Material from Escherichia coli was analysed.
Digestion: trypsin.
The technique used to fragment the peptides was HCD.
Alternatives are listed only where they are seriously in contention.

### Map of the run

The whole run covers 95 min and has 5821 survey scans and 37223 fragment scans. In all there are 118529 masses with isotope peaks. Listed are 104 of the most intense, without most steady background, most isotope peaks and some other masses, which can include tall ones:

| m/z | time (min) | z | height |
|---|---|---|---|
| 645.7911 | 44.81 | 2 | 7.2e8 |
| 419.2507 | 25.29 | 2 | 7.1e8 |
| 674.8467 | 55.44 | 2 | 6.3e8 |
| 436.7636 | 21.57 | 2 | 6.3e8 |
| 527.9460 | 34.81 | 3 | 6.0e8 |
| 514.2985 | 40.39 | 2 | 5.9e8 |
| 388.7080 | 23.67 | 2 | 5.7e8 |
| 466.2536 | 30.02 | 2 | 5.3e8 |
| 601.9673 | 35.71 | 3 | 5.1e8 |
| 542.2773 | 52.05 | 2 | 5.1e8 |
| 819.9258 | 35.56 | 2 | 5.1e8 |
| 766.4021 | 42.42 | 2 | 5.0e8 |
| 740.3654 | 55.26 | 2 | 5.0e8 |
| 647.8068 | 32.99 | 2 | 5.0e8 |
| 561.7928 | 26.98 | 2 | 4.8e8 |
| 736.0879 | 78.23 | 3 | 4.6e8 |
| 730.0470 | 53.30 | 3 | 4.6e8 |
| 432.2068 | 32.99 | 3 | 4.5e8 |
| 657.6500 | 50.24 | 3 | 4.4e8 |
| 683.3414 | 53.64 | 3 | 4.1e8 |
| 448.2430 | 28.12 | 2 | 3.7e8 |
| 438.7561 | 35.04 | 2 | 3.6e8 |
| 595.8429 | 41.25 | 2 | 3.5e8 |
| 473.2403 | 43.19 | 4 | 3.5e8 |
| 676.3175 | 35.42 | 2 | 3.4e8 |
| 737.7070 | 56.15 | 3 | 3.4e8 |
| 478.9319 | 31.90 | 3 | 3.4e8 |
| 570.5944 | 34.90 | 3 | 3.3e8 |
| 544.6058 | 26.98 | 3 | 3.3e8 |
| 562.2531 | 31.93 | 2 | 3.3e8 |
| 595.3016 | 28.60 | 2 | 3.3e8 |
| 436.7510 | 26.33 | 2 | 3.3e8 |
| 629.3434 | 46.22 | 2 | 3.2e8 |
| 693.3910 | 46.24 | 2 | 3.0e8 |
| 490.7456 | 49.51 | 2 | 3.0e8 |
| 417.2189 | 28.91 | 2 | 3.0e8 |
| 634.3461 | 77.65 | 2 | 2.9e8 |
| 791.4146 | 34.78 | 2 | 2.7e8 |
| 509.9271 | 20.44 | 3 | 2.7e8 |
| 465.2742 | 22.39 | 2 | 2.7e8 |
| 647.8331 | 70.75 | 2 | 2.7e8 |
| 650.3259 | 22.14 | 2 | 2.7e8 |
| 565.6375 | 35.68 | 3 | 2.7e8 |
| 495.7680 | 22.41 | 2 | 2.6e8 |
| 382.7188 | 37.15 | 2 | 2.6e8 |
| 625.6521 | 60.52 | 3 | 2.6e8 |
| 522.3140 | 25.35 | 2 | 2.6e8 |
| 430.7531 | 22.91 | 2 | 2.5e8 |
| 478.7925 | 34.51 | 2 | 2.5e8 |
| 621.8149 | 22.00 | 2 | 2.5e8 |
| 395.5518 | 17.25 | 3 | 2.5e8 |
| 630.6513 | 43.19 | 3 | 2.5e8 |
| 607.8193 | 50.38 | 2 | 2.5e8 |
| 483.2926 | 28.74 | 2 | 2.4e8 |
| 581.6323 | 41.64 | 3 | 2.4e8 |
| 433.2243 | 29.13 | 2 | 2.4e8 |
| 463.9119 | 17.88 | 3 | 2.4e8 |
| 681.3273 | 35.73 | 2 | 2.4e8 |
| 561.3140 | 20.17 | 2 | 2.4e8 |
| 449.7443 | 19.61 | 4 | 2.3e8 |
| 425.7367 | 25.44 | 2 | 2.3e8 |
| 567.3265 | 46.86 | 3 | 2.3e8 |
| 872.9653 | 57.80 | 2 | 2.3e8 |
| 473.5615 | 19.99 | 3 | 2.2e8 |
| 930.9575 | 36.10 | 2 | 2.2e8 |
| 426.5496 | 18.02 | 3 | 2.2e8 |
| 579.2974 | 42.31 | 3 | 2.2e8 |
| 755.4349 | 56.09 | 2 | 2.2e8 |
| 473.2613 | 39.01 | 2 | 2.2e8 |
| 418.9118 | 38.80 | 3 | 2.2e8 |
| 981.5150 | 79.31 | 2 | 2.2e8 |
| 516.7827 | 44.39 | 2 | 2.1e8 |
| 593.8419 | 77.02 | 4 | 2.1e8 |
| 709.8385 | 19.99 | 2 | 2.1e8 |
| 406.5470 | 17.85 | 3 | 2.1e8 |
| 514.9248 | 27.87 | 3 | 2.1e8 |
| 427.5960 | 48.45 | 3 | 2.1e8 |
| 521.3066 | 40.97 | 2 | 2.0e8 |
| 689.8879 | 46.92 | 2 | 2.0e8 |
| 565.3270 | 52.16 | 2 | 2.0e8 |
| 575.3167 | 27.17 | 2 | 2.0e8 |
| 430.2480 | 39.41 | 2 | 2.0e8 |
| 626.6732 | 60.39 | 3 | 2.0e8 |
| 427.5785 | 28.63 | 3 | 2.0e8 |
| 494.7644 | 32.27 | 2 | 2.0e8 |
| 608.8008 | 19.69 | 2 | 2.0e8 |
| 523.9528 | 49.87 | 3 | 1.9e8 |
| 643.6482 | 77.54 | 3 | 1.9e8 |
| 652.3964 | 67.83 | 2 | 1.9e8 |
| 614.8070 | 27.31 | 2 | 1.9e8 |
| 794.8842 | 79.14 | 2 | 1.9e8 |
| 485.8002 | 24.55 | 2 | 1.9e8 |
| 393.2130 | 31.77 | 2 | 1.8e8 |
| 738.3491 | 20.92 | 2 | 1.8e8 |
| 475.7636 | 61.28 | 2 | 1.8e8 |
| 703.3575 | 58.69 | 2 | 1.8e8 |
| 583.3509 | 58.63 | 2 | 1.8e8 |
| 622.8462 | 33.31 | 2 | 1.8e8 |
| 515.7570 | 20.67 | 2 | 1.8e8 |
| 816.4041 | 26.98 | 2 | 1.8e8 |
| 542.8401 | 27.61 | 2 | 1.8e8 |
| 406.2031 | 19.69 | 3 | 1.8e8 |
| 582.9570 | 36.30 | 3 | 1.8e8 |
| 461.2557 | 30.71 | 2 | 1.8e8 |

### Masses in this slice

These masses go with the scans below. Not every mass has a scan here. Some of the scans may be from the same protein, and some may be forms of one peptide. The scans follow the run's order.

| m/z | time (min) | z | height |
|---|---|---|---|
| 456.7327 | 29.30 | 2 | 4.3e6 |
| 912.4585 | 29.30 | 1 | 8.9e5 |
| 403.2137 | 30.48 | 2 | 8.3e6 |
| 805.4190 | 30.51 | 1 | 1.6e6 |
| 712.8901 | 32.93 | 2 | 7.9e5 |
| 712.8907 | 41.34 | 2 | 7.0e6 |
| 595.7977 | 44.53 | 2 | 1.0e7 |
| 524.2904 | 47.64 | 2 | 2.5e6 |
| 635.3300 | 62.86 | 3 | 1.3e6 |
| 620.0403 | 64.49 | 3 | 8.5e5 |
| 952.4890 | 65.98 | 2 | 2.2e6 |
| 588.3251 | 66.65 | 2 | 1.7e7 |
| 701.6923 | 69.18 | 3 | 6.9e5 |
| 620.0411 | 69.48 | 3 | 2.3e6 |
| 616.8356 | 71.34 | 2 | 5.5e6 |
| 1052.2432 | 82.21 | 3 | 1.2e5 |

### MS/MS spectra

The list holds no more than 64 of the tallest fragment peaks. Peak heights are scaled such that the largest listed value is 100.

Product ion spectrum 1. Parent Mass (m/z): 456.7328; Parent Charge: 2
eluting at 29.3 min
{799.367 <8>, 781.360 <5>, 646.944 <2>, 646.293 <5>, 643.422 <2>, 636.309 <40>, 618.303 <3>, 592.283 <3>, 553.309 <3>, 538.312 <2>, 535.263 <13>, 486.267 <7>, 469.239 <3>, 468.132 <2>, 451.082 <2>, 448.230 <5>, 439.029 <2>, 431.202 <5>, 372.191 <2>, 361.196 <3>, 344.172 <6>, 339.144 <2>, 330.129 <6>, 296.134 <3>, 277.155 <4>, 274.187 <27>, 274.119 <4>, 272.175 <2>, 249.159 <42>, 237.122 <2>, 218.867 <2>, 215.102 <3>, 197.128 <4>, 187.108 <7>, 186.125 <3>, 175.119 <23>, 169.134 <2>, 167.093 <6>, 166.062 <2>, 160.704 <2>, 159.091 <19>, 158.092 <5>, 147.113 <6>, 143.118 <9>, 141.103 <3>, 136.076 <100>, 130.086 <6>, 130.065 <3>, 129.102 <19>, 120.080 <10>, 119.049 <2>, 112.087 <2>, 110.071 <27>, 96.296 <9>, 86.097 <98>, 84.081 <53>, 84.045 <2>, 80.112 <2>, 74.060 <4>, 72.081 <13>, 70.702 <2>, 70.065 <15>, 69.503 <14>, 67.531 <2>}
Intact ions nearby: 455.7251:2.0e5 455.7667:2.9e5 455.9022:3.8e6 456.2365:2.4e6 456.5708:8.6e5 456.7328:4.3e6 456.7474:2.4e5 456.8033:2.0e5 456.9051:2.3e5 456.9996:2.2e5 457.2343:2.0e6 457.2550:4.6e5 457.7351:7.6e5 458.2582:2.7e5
Putative IDs:
1) LYTSSWR	99%
From: RNA chaperone ProQ (proQ, Q8XCM4)
Assignments:
immonium T	74.060
immonium L/I	86.097
immonium R-NH3	112.087
immonium Y	136.076
y1-NH3	158.092
immonium W	159.091
y1	175.119
a2	249.159
SW internal	274.119
b2	277.155
y2-NH3	344.172
y2	361.196
y3-NH3	431.202
y3	448.230
y4	535.263
y5-H2O	618.303
y5	636.309
y6-H2O	781.360
y6	799.367

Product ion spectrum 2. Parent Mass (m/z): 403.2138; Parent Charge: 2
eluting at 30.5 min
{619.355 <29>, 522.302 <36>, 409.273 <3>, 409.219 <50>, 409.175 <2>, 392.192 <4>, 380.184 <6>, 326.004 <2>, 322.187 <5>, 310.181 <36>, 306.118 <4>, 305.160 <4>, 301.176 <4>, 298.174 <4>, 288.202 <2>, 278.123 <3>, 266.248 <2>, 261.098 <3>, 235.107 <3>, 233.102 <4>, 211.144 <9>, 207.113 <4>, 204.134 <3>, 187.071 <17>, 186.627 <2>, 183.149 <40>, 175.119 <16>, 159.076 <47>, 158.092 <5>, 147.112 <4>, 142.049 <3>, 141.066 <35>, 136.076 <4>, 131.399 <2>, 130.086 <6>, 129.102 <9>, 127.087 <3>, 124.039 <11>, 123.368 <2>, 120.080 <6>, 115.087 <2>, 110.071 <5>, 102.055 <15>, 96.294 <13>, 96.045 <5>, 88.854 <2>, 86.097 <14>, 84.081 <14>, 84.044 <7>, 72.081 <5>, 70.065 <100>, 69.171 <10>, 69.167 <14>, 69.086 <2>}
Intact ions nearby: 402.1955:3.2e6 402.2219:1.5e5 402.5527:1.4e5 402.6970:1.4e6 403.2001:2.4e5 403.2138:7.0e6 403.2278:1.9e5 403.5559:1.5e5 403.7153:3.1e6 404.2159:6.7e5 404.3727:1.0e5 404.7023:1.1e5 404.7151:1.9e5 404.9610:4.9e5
Putative IDs:
1) GEPLSFR	99%
From: FKBP-type peptidyl-prolyl cis-trans isomerase FkpA (fkpA, P65765)
Assignments:
immonium P	70.065
immonium E-H2O	84.044
immonium L/I	86.097
immonium E	102.055
immonium F	120.080
y1-NH3	158.092
a2	159.076
y1	175.119
PL-CO internal	183.149
b2	187.071
SF-CO internal	207.113
PL internal	211.144
SF internal	235.107
PLS internal	298.174
y5-H2O(2+)	301.176
y2-NH3	305.160
y5(2+)	310.181
y2	322.187
y3-NH3	392.192
y3	409.219
y4	522.302
y5	619.355

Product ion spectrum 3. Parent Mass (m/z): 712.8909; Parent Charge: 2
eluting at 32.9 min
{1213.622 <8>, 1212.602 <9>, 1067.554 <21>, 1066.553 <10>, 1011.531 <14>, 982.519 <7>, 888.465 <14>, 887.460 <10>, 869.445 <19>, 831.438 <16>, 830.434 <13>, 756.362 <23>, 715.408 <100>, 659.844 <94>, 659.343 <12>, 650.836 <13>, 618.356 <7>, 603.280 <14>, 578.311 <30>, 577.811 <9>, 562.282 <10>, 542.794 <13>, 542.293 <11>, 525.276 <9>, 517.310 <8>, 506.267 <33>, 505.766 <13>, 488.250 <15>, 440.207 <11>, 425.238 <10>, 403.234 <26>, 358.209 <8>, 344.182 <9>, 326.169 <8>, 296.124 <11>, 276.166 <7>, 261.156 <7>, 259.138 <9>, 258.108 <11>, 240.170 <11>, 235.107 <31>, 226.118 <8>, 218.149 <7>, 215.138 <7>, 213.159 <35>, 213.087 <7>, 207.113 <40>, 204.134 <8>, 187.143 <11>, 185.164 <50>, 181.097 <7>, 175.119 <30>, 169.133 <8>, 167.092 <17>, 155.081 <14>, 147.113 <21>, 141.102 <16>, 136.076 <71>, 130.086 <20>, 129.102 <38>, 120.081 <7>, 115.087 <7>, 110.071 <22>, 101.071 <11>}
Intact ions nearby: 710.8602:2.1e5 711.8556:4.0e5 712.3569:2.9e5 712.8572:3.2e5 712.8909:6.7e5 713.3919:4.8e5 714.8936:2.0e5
Putative IDs:
1) VLETILH[+57.0215]SEQAK	75%
From: Selenide, water dikinase (selD, P66794), if the peptide is right
Assignments:
immonium Q	101.071
immonium H	110.071
y1-H2O	129.102
y1-NH3	130.086
y1	147.113
a2	185.164
b2	213.159
y2	218.149
LET-H2O internal	326.169
LET internal	344.182
b4-H2O	425.238
y9(2+)	542.293
y9(2+) iso1	542.794
y5	562.282
y6	756.362
y7	869.445
y9-NH3	1066.553

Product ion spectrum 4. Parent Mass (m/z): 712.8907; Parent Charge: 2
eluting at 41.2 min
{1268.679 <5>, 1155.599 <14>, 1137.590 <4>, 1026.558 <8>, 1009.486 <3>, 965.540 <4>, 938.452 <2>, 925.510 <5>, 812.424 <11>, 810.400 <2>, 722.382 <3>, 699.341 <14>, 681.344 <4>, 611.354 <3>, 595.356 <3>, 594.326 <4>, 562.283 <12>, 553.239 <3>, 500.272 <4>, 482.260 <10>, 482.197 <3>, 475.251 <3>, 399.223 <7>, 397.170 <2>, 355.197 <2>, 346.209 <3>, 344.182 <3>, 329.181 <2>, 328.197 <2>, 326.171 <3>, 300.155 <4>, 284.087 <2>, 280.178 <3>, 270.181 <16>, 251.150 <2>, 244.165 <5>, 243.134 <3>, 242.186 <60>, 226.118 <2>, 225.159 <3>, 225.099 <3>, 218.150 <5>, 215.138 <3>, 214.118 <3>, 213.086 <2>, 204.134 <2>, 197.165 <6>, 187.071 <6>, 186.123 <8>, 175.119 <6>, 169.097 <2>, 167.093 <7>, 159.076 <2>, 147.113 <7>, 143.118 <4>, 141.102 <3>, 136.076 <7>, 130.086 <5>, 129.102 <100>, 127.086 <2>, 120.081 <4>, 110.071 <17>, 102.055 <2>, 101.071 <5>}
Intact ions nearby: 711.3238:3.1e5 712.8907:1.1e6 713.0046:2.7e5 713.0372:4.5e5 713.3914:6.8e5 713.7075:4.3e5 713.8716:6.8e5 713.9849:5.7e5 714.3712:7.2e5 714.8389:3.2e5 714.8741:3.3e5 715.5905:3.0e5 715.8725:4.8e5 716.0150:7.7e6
Putative IDs:
1) [+57.0215]-VLETILHSEQAK	85%
From: Selenide, water dikinase (selD, P66794)
Assignments:
immonium Q	101.071
immonium E	102.055
immonium H	110.071
a1	129.102
y1-NH3	130.086
y1	147.113
TI internal	215.138
y2	218.150
HS internal	225.099
a2	242.186
LE internal	243.134
LH internal	251.150
b2	270.181
LET-H2O internal	326.171
y3-H2O	328.197
y3-NH3	329.181
LET internal	344.182
y3	346.209
b3	399.223
y4	475.251
HSEQ internal	482.197
b4-H2O	482.260
b4	500.272
y5	562.283
y6	699.341
y7	812.424
y8	925.510
y9	1026.558
y10-H2O	1137.590
y10	1155.599
y11	1268.679

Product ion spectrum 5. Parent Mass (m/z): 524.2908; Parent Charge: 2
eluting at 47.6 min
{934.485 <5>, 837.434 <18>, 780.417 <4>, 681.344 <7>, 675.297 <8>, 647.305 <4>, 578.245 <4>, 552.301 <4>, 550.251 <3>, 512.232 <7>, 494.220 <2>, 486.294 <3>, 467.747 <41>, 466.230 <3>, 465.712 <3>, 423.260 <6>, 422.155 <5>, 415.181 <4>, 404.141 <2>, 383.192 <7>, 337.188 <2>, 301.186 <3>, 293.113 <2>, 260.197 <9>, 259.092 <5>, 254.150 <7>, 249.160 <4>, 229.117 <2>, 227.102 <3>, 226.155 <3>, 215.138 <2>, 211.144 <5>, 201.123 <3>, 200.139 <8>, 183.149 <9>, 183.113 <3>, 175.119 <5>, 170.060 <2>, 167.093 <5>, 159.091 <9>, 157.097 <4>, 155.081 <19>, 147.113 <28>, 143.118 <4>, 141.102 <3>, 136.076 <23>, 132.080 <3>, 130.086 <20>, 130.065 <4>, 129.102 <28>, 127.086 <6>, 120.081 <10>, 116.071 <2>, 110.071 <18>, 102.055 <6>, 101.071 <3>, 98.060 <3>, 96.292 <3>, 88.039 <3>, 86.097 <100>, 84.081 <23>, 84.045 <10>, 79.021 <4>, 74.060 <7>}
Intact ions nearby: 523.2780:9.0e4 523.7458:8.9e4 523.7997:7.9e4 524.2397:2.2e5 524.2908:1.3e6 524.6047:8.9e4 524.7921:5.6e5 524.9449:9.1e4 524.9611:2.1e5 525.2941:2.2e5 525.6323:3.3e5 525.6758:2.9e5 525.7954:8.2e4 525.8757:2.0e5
Putative IDs:
1) LPGVEEYIK	99%
From: Selenide, water dikinase (selD, P66794)
Assignments:
immonium E-H2O	84.045
immonium K-NH3	84.081
immonium L/I	86.097
immonium E	102.055
PG-CO internal	127.086
y1-H2O	129.102
y1-NH3	130.086
immonium Y	136.076
y1	147.113
PG internal	155.081
GV internal	157.097
a2	183.149
VE-CO internal	201.123
b2	211.144
VE internal	229.117
PGV internal	254.150
EE internal	259.092
y2	260.197
EY internal	293.113
PGVE internal	383.192
GVEE internal	415.181
EEY internal	422.155
y3	423.260
y8(2+)	467.747
PGVEE internal	512.232
y4	552.301
PGVEEY internal	675.297
y5	681.344
y6	780.417
y7	837.434
y8	934.485

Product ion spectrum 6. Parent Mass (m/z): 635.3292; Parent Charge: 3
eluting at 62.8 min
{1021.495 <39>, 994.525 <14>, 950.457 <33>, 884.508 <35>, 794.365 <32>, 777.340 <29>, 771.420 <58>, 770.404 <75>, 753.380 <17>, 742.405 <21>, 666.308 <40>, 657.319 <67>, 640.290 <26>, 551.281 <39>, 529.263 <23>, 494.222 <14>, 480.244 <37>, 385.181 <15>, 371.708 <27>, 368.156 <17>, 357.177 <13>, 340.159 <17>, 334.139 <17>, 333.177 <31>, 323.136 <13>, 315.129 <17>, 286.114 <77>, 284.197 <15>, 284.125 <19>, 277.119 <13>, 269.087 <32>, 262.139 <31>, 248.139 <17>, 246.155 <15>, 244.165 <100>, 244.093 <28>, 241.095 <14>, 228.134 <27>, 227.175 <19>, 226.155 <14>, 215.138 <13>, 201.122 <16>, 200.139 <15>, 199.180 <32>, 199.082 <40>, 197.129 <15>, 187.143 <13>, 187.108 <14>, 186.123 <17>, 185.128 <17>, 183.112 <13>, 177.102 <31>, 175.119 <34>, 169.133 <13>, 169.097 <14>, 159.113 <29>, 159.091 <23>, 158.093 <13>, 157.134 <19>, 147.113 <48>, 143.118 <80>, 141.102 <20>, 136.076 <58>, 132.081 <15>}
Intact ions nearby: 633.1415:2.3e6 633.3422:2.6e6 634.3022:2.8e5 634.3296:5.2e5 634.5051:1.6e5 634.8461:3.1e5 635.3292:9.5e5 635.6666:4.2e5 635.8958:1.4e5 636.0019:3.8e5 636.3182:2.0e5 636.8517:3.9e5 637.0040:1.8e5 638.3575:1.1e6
Putative IDs:
1) [+57.0215]-LDKDQLIAGVQDAFADK	70%
From: FKBP-type peptidyl-prolyl cis-trans isomerase FkpA (fkpA, P65765), if the peptide is right
Assignments:
a1	143.118
y1	147.113
AGV internal	228.134
y2	262.139
QDA internal	315.129
y3	333.177
DAF internal	334.139
DQL internal	357.177
y4	480.244
b4	529.263
y5	551.281
b5-NH3	640.290
b5	657.319
y6	666.308
a6	742.405
b6-NH3	753.380
b6	770.404
y7-NH3	777.340
y7	794.365
y9	950.457
b9-NH3	994.525
y10	1021.495

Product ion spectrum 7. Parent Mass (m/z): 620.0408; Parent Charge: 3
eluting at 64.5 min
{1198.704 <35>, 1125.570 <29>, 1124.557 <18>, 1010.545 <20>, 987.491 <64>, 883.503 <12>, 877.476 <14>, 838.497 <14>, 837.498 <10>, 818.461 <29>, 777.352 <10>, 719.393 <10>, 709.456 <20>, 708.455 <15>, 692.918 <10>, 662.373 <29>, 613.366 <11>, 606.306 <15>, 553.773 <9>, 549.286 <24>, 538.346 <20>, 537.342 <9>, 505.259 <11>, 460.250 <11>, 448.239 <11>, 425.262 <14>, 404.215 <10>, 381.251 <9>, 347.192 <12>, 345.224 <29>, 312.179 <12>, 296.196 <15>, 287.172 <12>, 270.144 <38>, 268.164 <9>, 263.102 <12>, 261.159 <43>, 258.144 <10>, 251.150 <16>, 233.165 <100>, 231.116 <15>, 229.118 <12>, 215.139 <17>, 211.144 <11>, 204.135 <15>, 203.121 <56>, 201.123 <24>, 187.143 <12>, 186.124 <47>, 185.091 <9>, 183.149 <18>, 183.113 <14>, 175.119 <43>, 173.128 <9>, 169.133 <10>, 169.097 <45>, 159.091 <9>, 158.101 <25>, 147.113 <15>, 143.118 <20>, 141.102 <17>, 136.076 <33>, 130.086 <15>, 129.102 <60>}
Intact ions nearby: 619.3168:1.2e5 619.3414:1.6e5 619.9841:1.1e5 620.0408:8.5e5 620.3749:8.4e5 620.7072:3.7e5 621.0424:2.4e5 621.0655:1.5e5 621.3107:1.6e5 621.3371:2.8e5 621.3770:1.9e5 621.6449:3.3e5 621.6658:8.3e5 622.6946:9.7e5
Putative IDs:
1) LFLTK[+57.0215]PLGIGVLTTAEK	30%
2) [+57.0215]-LFLTKPLGIGVLTTAEK	10%
Positional isomers that this scan does not fully resolve.
From: Selenide, water dikinase (selD, P66794), if the peptide is right
Assignments (best match):
y1-H2O	129.102
y1-NH3	130.086
y1	147.113
a2	233.165
y2-H2O	258.144
b2	261.159
PLG internal	268.164
y3	347.192
PLGI internal	381.251
y4	448.239
PLGIGV internal	537.342
y5	549.286
y6	662.373
y8	818.461
y12	1198.704

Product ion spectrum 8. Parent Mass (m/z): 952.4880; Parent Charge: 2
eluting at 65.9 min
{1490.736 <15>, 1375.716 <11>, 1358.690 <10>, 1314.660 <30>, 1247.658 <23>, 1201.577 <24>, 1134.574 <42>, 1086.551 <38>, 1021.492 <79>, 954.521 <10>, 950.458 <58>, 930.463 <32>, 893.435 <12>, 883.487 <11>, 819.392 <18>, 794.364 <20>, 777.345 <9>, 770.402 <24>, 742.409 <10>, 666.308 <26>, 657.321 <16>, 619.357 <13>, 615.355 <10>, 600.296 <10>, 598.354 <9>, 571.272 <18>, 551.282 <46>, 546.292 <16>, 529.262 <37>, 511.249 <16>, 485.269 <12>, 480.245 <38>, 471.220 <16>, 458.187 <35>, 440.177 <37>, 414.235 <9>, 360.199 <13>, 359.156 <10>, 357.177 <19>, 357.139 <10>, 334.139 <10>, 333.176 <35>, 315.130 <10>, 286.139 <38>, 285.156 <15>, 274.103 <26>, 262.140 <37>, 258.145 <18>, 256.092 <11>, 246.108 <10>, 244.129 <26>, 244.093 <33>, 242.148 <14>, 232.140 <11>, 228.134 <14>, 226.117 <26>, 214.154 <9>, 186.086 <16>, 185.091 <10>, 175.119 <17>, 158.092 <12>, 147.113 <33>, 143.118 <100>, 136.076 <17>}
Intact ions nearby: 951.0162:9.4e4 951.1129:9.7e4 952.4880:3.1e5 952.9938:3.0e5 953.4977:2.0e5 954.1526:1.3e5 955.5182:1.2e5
Putative IDs:
1) [+57.0215]-LDKDQLIAGVQDAFADK	70%
From: FKBP-type peptidyl-prolyl cis-trans isomerase FkpA (fkpA, P65765), if the peptide is right
Assignments:
a1	143.118
y1	147.113
QL-CO internal	214.154
VQ internal	228.134
QL internal	242.148
DQ internal	244.093
y2-H2O	244.129
a2	258.145
y2	262.140
GVQ internal	285.156
b2	286.139
QDA internal	315.130
y3	333.176
DAF internal	334.139
DQL internal	357.177
DKD internal	359.156
b3	414.235
y4	480.245
KDQL internal	485.269
y10(2+)	511.249
b4	529.262
y5	551.282
b5	657.321
y6	666.308
a6	742.409
b6	770.402
y7-NH3	777.345
y7	794.364
b7	883.487
y8	893.435
y9	950.458
b8	954.521
y10	1021.492
y11	1134.574
y12	1247.658
y13-NH3	1358.690
y13	1375.716
y14	1490.736

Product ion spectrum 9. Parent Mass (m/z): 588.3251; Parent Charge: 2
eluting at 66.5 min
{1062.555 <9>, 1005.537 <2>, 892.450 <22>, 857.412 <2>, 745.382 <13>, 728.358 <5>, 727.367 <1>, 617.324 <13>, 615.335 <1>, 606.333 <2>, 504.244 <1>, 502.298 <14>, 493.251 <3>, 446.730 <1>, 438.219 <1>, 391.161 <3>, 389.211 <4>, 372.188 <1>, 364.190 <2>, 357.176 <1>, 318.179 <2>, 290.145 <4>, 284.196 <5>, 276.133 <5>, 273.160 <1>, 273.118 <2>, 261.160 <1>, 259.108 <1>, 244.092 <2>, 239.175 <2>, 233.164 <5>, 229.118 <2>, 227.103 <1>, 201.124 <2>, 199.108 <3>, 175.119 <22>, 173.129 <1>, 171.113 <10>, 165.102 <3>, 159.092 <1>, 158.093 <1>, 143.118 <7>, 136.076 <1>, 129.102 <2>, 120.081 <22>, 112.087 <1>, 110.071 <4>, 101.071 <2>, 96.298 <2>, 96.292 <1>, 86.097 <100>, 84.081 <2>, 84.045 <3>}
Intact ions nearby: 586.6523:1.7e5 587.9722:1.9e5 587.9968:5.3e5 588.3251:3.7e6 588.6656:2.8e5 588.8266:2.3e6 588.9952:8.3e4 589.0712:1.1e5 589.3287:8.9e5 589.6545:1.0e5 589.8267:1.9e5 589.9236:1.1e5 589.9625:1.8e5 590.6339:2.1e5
Putative IDs:
1) IGIFQDLVDR	99%
From: RNA chaperone ProQ (proQ, Q8XCM4)
Assignments:
immonium Q-NH3	84.045
immonium L/I	86.097
immonium Q	101.071
immonium R-NH3	112.087
immonium F	120.081
a2	143.118
y1-NH3	158.093
b2	171.113
y1	175.119
DL-CO internal	201.124
DL internal	229.118
IF-CO internal	233.164
QD internal	244.092
IF internal	261.160
y2-NH3	273.118
FQ internal	276.133
b3	284.196
y2	290.145
GIF internal	318.179
QDL internal	357.176
y6-H2O(2+)	364.190
y3-NH3	372.188
y3	389.211
FQD internal	391.161
y7-NH3(2+)	438.219
y7(2+)	446.730
y4	502.298
IFQD internal	504.244
y5	617.324
y6-H2O	727.367
y6-NH3	728.358
y6	745.382
y7	892.450
y8	1005.537
y9	1062.555

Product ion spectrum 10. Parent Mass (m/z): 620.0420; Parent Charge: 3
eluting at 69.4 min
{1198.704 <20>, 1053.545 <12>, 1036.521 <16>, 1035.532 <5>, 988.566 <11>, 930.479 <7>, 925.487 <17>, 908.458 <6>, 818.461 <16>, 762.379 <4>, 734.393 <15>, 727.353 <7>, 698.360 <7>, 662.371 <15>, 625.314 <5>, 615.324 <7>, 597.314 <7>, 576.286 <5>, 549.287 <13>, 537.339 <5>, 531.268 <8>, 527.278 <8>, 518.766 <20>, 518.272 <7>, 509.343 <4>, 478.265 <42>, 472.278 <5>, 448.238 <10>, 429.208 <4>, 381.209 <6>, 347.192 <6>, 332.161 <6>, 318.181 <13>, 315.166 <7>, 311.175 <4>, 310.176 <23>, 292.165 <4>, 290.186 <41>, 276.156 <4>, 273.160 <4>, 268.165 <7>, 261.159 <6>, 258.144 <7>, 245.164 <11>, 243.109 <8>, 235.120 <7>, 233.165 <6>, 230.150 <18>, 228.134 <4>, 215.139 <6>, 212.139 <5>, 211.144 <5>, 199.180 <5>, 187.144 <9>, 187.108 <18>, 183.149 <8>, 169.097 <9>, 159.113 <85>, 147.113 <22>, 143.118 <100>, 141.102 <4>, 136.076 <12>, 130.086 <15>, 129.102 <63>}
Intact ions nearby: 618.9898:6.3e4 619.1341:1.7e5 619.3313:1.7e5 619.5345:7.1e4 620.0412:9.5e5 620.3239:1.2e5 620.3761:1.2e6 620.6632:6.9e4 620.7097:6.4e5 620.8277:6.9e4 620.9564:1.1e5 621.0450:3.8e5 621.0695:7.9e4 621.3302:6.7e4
Putative IDs:
1) [+57.0215]-LFLTKPLGIGVLTTAEK	75%
From: Selenide, water dikinase (selD, P66794), if the peptide is right
Assignments:
y1-H2O	129.102
y1-NH3	130.086
a1	143.118
y1	147.113
GIG internal	228.134
y2-H2O	258.144
PLG internal	268.165
y2	276.156
a2	290.186
b2	318.181
y3	347.192
y4	448.238
PLGIGV internal	537.339
y5	549.287
y6	662.371
y8	818.461
y10	988.566
y12	1198.704

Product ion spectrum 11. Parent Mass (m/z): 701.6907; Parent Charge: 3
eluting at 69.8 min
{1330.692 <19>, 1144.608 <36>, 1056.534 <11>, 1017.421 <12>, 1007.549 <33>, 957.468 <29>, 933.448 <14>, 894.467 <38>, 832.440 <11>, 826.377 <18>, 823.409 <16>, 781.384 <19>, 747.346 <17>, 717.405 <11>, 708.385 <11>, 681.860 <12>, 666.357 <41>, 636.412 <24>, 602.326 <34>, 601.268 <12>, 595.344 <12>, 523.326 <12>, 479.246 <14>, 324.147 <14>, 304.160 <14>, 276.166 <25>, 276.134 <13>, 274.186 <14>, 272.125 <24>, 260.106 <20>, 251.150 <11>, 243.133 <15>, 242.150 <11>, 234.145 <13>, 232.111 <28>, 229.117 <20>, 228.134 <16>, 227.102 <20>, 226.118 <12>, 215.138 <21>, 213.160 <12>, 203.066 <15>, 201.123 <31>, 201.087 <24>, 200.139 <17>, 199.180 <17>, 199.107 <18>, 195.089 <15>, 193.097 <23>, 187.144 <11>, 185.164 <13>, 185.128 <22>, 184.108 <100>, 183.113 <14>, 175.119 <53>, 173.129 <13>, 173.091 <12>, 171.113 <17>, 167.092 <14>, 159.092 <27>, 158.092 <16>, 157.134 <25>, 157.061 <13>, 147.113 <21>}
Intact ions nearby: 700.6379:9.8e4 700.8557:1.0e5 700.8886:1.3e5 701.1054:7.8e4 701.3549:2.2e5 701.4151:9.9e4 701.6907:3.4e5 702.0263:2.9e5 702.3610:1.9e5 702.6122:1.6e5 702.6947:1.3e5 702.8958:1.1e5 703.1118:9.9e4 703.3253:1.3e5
Putative IDs: unassigned

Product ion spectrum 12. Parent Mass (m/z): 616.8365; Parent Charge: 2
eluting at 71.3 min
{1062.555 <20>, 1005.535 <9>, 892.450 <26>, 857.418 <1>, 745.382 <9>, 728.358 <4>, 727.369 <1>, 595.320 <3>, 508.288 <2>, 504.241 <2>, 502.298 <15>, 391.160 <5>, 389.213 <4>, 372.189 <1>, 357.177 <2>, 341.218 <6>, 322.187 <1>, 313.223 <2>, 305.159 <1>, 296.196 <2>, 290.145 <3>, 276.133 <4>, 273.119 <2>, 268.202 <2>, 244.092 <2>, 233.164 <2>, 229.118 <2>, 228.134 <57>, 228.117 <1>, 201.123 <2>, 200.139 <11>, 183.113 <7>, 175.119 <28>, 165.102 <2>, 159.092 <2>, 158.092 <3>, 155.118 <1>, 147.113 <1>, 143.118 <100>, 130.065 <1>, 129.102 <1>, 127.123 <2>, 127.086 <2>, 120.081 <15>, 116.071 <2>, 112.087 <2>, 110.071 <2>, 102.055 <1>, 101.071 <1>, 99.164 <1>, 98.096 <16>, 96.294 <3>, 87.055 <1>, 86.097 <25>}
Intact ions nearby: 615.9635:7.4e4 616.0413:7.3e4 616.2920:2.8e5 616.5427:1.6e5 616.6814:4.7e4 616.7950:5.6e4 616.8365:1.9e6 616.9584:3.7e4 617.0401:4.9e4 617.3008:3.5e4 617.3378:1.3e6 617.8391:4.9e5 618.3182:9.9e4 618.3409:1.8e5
Compared with scan 9, the neutral mass is about 57.02 Da heavier. Shared peaks include scan 9's y1, y2, y3, y4, y6, y7, y8 and y9. Moved by the same mass: that scan's b2 to 228.134, b3 to 341.218.
Putative IDs:
1) [+57.0215]-IGIFQDLVDR	90%
From: RNA chaperone ProQ (proQ, Q8XCM4)
Assignments:
immonium L/I	86.097
immonium Q	101.071
immonium R-NH3	112.087
immonium F	120.081
a1	143.118
y1-NH3	158.092
y1	175.119
a2	200.139
DL-CO internal	201.123
b2	228.134
DL internal	229.118
QD internal	244.092
y2-NH3	273.119
FQ internal	276.133
y2	290.145
a3	313.223
b3	341.218
QDL internal	357.177
y3-NH3	372.189
y3	389.213
FQD internal	391.160
y4	502.298
IFQD internal	504.241
y6-H2O	727.369
y6-NH3	728.358
y6	745.382
y7	892.450
y8	1005.535
y9	1062.555

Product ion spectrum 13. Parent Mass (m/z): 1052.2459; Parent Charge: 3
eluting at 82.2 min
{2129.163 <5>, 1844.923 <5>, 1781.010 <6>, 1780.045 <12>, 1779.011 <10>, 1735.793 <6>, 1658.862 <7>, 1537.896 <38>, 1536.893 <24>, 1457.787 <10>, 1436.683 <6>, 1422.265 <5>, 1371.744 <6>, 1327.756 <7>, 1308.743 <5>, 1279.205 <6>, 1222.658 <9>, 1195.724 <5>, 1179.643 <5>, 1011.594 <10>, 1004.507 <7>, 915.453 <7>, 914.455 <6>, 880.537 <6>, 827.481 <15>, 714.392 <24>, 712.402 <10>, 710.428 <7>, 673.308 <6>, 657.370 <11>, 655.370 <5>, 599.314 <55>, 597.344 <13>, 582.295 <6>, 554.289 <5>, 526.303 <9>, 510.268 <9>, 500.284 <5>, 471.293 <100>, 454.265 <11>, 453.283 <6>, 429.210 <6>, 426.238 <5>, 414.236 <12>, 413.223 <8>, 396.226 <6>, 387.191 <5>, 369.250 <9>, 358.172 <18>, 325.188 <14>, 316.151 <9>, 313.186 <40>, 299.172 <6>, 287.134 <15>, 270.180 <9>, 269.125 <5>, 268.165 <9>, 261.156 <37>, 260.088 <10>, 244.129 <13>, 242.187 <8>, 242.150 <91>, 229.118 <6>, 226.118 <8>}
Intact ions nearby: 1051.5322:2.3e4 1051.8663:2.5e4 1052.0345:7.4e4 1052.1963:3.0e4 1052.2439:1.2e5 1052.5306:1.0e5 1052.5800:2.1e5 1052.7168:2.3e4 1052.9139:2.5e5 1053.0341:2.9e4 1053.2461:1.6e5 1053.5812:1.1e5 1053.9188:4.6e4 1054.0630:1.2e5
Putative IDs:
1) [+57.0215]-IAATNAISDIFAMGGKPIMAIAILGWPINK	75%
From: Selenide, water dikinase (selD, P66794), if the peptide is right
Assignments:
DI internal	229.118
b2	242.150
y2-NH3	244.129
y2	261.156
ATN-H2O internal	269.125
ATN internal	287.134
NAI internal	299.172
b3	313.186
ISD internal	316.151
PIN internal	325.188
AATN internal	358.172
AIAI internal	369.250
b4-H2O	396.226
PIMA internal	413.223
b4	414.236
y4-H2O	453.283
y4-NH3	454.265
y4	471.293
b5-H2O	510.268
PIMAI internal	526.303
b6-NH3	582.295
PIMAIA internal	597.344
b6	599.314
y12-NH3(2+)	655.370
y5	657.370
b7	712.402
y6	714.392
y7	827.481
b9	914.455
b9 iso1	915.453
y9	1011.594
y11	1195.724
y14	1536.893
y14 iso1	1537.896
y17	1779.011

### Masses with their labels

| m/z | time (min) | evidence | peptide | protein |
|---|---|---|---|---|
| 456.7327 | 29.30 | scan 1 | LYTSSWR | proQ |
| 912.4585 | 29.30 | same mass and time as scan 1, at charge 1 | LYTSSWR | proQ |
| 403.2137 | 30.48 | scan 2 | GEPLSFR | fkpA |
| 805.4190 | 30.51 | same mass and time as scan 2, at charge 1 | GEPLSFR | fkpA |
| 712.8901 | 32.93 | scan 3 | VLETILH[+57.0215]SEQAK (uncertain) | selD, if the peptide is right |
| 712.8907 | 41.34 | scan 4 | [+57.0215]-VLETILHSEQAK | selD |
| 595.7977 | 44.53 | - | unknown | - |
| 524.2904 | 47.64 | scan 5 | LPGVEEYIK | selD |
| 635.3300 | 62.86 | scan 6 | [+57.0215]-LDKDQLIAGVQDAFADK (uncertain) | fkpA, if the peptide is right |
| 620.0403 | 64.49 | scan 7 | LFLTK[+57.0215]PLGIGVLTTAEK (only a guess) | selD, if the peptide is right |
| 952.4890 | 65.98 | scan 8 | [+57.0215]-LDKDQLIAGVQDAFADK (uncertain) | fkpA, if the peptide is right |
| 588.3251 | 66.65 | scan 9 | IGIFQDLVDR | proQ |
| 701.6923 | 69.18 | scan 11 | unknown | - |
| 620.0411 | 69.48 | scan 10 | [+57.0215]-LFLTKPLGIGVLTTAEK (uncertain) | selD, if the peptide is right |
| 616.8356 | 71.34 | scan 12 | [+57.0215]-IGIFQDLVDR | proQ |
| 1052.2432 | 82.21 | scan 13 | [+57.0215]-IAATNAISDIFAMGGKPIMAIAILGWPINK (uncertain) | selD, if the peptide is right |

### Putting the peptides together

- Scans 1, 9 and 12: 2 peptides of RNA chaperone ProQ (proQ, Q8XCM4). These scans cover residues 36-45 and 63-69 of its 232 residues.
- Scans 4 and 5: 2 peptides of Selenide, water dikinase (selD, P66794). These scans cover residues 25-36 and 258-266 of its 347 residues. Scans 3, 7, 10 and 13 may belong here too.